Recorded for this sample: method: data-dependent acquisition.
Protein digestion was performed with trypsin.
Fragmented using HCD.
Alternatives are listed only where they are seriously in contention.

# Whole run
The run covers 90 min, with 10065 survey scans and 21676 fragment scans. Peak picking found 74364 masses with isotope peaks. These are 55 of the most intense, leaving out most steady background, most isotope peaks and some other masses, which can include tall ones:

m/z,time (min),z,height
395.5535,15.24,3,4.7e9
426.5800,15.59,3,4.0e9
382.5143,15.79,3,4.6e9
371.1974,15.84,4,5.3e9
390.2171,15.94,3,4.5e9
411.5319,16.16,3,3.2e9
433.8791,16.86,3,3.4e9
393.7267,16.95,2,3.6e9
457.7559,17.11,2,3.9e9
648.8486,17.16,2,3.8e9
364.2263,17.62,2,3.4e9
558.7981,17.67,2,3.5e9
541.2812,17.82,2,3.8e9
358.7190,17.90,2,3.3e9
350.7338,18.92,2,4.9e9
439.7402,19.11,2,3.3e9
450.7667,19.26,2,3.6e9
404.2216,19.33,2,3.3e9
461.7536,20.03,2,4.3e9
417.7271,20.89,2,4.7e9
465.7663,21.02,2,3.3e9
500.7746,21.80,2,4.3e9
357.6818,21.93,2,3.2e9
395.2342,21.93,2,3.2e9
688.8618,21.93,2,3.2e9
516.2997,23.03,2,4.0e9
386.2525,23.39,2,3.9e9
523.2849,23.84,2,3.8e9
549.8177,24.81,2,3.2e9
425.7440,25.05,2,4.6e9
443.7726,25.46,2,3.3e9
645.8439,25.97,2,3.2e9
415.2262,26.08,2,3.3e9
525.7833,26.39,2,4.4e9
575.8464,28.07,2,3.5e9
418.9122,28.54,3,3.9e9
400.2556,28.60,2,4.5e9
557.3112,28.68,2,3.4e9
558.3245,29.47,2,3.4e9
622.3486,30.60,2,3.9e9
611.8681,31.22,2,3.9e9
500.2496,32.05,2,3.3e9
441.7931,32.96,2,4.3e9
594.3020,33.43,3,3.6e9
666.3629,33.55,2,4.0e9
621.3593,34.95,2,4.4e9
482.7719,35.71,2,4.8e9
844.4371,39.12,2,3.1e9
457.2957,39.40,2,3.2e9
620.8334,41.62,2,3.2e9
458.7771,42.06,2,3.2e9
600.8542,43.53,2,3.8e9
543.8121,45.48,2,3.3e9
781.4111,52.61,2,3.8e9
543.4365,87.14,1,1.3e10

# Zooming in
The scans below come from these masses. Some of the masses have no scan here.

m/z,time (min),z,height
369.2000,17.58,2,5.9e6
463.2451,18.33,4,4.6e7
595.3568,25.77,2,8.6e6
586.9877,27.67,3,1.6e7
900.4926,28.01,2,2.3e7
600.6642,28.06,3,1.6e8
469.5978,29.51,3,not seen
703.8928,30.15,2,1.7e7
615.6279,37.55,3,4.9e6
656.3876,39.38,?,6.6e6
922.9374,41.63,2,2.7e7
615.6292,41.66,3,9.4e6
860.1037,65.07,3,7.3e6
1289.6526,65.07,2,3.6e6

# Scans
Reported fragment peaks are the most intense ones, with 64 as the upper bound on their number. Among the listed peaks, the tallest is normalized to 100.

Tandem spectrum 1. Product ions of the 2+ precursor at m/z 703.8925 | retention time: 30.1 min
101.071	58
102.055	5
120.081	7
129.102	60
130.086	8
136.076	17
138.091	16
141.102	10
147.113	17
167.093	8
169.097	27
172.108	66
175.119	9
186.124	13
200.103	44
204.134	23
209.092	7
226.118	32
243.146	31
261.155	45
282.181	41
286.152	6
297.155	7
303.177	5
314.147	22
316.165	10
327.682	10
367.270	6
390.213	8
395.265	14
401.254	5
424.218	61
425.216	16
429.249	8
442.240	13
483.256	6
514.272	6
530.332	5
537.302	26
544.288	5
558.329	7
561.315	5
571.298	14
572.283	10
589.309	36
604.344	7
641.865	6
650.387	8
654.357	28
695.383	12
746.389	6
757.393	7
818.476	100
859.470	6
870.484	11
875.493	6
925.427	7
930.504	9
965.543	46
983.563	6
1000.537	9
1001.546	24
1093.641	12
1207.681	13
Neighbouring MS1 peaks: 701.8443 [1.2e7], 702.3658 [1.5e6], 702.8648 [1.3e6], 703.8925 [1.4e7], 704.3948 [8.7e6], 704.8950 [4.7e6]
Ion assignments:
101.071	a1
120.081	imm(F)
129.102	y1-H2O
130.086	y1-NH3
136.076	imm(Y)
141.102	internal PA-CO
147.113	y1
169.097	internal PA
172.108	a2
186.124	y2-H2O
200.103	b2
204.134	y2
243.146	y3-H2O
261.155	y3
282.181	internal PAI
286.152	a3
314.147	b3
316.165	internal FPA
390.213	internal NKF
395.265	internal PAII
424.218	y4
425.216	b4-NH3
429.249	internal FPAI
442.240	b4
537.302	y5
558.329	internal PAIIY
561.315	a5
571.298	b5-H2O
572.283	b5-NH3
589.309	b5
604.344	y11++
650.387	y6
695.383	precursor-NH3++
757.393	b7
818.476	y8
870.484	b8
965.543	y9
983.563	b9
1093.641	y10
1207.681	y11
Putative IDs: {"[+57.0215]-AANKFPAIIYGGK": "more likely than not"}

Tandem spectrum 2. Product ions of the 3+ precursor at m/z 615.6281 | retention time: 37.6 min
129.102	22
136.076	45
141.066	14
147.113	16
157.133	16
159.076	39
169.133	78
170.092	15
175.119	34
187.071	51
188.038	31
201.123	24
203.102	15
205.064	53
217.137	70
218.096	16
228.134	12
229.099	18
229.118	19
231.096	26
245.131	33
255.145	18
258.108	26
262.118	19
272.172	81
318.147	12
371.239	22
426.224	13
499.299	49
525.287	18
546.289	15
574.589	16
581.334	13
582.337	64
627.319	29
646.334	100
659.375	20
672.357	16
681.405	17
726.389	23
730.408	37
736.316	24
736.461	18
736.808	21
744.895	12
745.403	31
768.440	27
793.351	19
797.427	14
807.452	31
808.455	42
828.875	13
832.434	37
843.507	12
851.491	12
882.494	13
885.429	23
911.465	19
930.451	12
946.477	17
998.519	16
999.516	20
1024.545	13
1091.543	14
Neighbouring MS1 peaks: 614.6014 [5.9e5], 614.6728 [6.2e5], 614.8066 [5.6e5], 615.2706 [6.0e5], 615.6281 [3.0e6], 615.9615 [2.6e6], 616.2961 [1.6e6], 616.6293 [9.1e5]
Ion assignments:
136.076	imm(Y)
175.119	y1
217.137	a2
245.131	b2
255.145	y2-NH3
272.172	y2
371.239	y3
499.299	y4
582.337	y5-CH4SO
646.334	y5
681.405	y6-CH4SO
745.403	y6
768.440	y7-CH4SO
832.434	y7
946.477	y8
Putative IDs: {"LMTEFNYNSVM[+15.9949]QVPR": "almost certain"}
Likely co-fragmented peptide: IDDLKGQDIIALDVQGK, 3+, precursor 614.34. Ions: y1 147.113, b2 229.118, y5 546.289, y6 659.375, y7 730.408, b8 885.429, b9 998.519

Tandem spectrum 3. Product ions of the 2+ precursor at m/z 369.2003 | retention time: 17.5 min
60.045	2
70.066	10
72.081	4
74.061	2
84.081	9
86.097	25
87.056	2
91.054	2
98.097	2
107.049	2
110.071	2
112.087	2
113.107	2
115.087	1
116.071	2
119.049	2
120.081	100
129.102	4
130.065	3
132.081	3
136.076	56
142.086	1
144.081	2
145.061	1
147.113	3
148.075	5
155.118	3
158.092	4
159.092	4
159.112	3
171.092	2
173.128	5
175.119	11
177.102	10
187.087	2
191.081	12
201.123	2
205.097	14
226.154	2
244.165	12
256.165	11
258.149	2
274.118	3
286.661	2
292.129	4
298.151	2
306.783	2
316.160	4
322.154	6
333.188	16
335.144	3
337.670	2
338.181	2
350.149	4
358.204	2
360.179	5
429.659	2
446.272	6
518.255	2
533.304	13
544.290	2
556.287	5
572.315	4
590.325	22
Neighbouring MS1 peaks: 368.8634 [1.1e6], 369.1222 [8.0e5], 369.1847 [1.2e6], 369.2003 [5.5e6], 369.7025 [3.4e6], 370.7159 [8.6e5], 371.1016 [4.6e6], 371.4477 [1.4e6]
Ion assignments:
60.045	imm(S)
74.061	imm(T)
86.097	imm(L/I)
112.087	imm(R-NH3)
120.081	imm(F)
145.061	internal GS
158.092	y1-NH3
173.128	internal SI-CO
175.119	y1
177.102	a2
187.087	b2-H2O
201.123	internal SI
205.097	b2
258.149	y5-H2O++
274.118	b3-H2O
286.661	y6-H2O++
292.129	b3
316.160	y3-NH3
333.188	y3
446.272	y4
533.304	y5
572.315	y6-H2O
590.325	y6
Putative IDs: {"FGSIGTR": "almost certain"}

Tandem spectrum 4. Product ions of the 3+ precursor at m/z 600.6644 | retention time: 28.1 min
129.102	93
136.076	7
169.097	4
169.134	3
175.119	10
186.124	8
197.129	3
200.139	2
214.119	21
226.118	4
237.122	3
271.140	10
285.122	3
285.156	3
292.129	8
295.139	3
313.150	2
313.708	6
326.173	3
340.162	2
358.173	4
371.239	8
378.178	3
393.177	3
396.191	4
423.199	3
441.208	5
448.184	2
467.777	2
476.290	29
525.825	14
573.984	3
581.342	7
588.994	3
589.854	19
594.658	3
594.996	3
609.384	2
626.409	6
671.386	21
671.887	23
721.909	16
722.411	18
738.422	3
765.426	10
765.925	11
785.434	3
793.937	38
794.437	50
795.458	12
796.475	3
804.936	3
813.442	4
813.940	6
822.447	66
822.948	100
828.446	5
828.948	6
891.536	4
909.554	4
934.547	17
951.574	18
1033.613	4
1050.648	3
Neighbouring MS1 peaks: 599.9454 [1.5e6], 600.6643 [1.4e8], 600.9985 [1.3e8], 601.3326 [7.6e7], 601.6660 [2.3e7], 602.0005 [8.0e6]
Ion assignments:
129.102	a1
136.076	imm(Y)
169.134	internal VP-CO
175.119	y1
186.124	y3++
197.129	internal VP
214.119	b2
271.140	b3
292.129	internal YQ
313.708	y5++
326.173	internal PVE
340.162	b4-H2O
358.173	b4
371.239	y3
393.177	internal TYQ
441.208	b5-H2O
467.777	y8-NH3++
476.290	y8++
525.825	y9++
581.342	y10-NH3++
589.854	y10++
594.658	precursor-H2O+++
594.996	precursor-H2O+++ isotope
609.384	y5-NH3
626.409	y5
671.386	y11++
671.887	y11++ isotope
721.909	y12++
722.411	y12++ isotope
738.422	y6-NH3
765.426	y13++
765.925	y13++ isotope
793.937	y14++
794.437	y14++ isotope
813.442	b15++
813.940	y15-NH3++
822.447	y15++
822.948	y15++ isotope
934.547	y8-NH3
951.574	y8
1033.613	y9-NH3
1050.648	y9
Putative IDs: {"[+57.0215]-VGGSTYQVPVEVRPVR": "highly likely"}

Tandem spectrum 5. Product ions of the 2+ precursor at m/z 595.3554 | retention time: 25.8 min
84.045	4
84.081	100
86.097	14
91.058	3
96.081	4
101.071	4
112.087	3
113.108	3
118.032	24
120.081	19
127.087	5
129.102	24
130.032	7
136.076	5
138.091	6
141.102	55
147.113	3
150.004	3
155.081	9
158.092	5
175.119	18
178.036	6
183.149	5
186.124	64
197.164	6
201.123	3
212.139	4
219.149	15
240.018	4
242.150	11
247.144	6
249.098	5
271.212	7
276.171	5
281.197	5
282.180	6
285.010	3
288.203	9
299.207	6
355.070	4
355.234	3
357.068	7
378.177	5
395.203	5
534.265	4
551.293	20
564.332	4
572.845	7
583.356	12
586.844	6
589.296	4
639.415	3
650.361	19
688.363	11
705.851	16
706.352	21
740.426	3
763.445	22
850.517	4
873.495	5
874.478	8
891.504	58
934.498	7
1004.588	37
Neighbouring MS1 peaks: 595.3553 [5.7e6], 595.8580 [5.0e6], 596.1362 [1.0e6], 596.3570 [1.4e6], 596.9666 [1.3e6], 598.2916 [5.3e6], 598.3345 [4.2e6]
Ion assignments:
84.045	imm(Q-NH3)
86.097	imm(L/I)
101.071	imm(Q)
112.087	imm(R-NH3)
136.076	imm(Y)
158.092	y1-NH3
175.119	y1
271.212	a2
281.197	b2-H2O
282.180	b2-NH3
299.207	b2
355.234	internal LQL
378.177	y3-NH3
395.203	y3
534.265	y5-NH3
551.293	y5
586.844	precursor-NH3++
639.415	b5
650.361	y6
763.445	y7
874.478	y8-NH3
891.504	y8
1004.588	y9
Putative IDs: {"K[+57.0215]LQLVGVGYR": "about even", "[+57.0215]-KLQLVGVGYR": "about even"}

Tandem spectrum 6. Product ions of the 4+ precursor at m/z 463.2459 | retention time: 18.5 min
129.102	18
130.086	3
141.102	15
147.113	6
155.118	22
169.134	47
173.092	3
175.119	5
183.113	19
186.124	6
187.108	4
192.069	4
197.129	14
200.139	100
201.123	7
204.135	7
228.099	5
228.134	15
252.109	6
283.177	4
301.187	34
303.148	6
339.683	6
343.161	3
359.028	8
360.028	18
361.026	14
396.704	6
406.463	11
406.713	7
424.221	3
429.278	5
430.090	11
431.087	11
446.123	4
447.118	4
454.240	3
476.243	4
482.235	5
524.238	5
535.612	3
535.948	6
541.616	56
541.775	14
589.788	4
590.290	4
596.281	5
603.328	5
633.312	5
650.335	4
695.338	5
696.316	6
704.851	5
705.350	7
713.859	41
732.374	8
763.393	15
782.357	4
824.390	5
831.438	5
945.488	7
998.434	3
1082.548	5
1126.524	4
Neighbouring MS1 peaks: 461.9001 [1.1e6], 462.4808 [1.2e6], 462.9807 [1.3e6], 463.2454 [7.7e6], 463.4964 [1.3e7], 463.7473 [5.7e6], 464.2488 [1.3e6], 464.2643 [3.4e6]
Ion assignments:
129.102	y1-H2O
130.086	y1-NH3
147.113	y1
169.134	internal PV-CO
183.113	internal TV-H2O
186.124	y2-H2O
187.108	y2-NH3
197.129	internal PV
200.139	a2
201.123	internal TV
204.135	y2
228.134	b2
252.109	internal HN
283.177	y3-H2O
301.187	y3
303.148	internal MK[+43.0058]
343.161	internal NVE
406.463	y15++++
406.713	y15++++ isotope
476.243	y13+++
541.616	y15+++
541.775	y9++
603.328	y5
704.851	y13-H2O++
705.350	y13-NH3++
713.859	y13++
732.374	y6
763.393	y14++
831.438	y7
945.488	y8
1082.548	y9
Putative IDs: {"NIPVGSTVHNVEMK[+43.0058]PGK": "about even"}

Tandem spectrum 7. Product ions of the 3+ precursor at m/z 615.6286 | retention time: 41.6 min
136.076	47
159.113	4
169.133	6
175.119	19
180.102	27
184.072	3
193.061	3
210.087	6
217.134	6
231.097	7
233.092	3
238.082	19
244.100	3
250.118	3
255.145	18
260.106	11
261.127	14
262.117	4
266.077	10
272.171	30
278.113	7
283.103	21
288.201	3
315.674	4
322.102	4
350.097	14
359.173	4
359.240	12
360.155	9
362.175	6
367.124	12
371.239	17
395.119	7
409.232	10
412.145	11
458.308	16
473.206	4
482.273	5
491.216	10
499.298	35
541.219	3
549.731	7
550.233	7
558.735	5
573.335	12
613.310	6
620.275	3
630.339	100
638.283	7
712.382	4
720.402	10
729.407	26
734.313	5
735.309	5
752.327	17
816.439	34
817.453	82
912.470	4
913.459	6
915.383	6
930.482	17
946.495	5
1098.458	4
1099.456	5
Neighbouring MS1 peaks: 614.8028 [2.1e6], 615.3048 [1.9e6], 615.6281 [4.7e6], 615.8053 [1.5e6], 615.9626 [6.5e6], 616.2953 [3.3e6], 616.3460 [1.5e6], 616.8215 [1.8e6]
The same precursor as scan 2, but 4 min later. A modification may sit on another residue here, which would move the fragments between the two sites. Shared peaks include that scan's y1, y2, y3 and y4.
Ion assignments:
136.076	imm(Y)
175.119	y1
231.097	internal TE
250.118	internal NY-CO
255.145	y2-NH3
260.106	internal MQ
261.127	b2
262.117	internal FN
272.171	y2
278.113	internal NY
315.674	y5++
359.173	internal VMQ
362.175	b3
371.239	y3
473.206	b4-H2O
482.273	y4-NH3
491.216	b4
499.298	y4
613.310	y5-NH3
620.275	b5-H2O
630.339	y5
638.283	b5
712.382	y6-NH3
729.407	y6
734.313	b6-H2O
752.327	b6
816.439	y7
912.470	y8-H2O
913.459	y8-NH3
915.383	b7
930.482	y8
1098.458	b9-H2O
1099.456	b9-H2O isotope
Putative IDs: {"LM[+15.9949]TEFNYNSVMQVPR": "almost certain"}

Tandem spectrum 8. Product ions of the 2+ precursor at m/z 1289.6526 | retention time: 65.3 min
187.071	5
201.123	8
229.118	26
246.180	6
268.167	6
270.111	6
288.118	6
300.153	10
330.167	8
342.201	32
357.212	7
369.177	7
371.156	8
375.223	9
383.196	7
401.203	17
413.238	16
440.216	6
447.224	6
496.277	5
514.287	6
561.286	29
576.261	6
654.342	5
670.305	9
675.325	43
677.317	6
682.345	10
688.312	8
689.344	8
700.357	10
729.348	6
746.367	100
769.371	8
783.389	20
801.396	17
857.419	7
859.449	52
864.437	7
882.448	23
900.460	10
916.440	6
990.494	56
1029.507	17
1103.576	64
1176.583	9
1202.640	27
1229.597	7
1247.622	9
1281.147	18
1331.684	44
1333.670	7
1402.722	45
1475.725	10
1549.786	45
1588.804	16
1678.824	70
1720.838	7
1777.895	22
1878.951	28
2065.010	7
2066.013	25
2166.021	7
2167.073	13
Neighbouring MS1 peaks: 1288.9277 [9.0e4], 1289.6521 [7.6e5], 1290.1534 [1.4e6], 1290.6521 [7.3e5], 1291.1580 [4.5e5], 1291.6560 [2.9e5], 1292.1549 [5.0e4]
Ion assignments:
187.071	internal GE
201.123	a2
229.118	b2
246.180	y2
288.118	internal TGE
300.153	internal DIA
330.167	internal ETV
342.201	b3
357.212	y3-H2O
375.223	y3
401.203	internal DIAT
413.238	b4
447.224	internal VEFA
496.277	b5-H2O
514.287	b5
561.286	y5
675.325	y6
682.345	b7-H2O
700.357	b7
729.348	y7-NH3
746.367	y7
783.389	b8-H2O
801.396	b8
859.449	y8
882.448	b9-H2O
900.460	b9
990.494	y9
1029.507	b10
1103.576	y10
1176.583	b11
1202.640	y11
1229.597	b12-H2O
1247.622	b12
1281.147	precursor-NH3++
1331.684	y12
1402.722	y13
1475.725	b14
1549.786	y14
1588.804	b15
1678.824	y15
1777.895	y16
1878.951	y17
2065.010	y19
Putative IDs: {"LDIATGETVEFAEVLMIANGEEVK": "almost certain"}

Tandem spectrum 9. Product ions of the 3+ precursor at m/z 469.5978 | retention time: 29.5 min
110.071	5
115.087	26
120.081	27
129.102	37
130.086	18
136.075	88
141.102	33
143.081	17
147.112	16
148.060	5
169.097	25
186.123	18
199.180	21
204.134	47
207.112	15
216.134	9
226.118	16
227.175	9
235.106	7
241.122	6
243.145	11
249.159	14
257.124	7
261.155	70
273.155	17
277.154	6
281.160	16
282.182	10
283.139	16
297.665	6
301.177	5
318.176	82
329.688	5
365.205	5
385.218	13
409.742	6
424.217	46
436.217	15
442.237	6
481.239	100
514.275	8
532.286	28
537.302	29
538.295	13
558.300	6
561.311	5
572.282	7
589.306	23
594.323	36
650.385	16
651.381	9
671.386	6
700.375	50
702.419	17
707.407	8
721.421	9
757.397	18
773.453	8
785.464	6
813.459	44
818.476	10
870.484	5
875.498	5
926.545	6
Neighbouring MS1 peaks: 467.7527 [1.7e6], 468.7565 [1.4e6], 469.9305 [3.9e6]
Ion assignments:
115.087	a2
120.081	imm(F)
129.102	y1-H2O
130.086	y1-NH3
136.075	imm(Y)
143.081	b2
147.112	y1
186.123	y2-H2O
204.134	y2
243.145	y3-H2O
257.124	b3
261.155	y3
282.182	internal PAI
409.742	y8++
424.217	y4
442.237	b4
537.302	y5
561.311	a5
572.282	b5-NH3
589.306	b5
650.385	y6
721.421	y7
757.397	b7
818.476	y8
870.484	b8
Putative IDs: {"AANK[+57.0215]FPAIIYGGK": "about even"}

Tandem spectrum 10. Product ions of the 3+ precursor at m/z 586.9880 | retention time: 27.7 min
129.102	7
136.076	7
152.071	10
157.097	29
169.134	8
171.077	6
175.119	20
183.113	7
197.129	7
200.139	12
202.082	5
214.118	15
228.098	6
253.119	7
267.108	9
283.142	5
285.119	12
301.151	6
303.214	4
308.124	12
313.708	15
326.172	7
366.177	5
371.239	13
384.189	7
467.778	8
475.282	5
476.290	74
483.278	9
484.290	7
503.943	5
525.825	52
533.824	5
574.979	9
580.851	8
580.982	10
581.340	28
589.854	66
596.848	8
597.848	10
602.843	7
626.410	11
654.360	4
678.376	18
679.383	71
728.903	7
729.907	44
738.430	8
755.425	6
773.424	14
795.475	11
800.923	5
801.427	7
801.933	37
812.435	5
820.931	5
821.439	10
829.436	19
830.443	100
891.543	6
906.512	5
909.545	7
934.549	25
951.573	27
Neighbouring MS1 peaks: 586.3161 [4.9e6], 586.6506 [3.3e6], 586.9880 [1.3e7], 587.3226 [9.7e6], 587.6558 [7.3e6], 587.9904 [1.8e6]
Ion assignments: none
Putative IDs: no reliable match

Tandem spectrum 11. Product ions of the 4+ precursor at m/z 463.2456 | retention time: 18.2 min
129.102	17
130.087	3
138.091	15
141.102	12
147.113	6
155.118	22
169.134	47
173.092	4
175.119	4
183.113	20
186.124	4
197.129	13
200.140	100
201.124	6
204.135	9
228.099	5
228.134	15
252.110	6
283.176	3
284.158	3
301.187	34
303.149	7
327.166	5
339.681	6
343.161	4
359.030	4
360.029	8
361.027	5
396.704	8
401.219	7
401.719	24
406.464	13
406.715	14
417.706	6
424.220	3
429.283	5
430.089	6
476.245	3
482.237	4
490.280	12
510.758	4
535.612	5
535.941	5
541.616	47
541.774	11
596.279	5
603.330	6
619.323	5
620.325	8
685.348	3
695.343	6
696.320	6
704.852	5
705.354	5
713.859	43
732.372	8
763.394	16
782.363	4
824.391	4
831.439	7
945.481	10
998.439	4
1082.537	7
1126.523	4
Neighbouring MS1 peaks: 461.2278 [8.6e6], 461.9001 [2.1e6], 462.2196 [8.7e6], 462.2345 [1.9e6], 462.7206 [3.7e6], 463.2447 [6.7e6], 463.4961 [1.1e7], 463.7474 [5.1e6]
Ion assignments: none
Putative IDs: no reliable match

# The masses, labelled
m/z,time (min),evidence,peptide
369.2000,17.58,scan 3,FGSIGTR
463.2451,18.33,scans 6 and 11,NIPVGSTVHNVEMK[+43.0058]PGK (only a guess)
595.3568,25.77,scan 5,K[+57.0215]LQLVGVGYR (site uncertain)
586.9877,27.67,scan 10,unlabelled
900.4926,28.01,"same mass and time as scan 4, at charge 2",[+57.0215]-VGGSTYQVPVEVRPVR
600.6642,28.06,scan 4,[+57.0215]-VGGSTYQVPVEVRPVR
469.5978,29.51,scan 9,AANK[+57.0215]FPAIIYGGK (uncertain)
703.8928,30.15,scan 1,[+57.0215]-AANKFPAIIYGGK (uncertain)
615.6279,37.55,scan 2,LMTEFNYNSVM[+15.9949]QVPR
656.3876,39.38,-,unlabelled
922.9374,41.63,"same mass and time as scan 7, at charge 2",LM[+15.9949]TEFNYNSVMQVPR
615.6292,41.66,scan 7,LM[+15.9949]TEFNYNSVMQVPR
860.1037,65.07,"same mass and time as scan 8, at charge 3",LDIATGETVEFAEVLMIANGEEVK
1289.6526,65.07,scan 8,LDIATGETVEFAEVLMIANGEEVK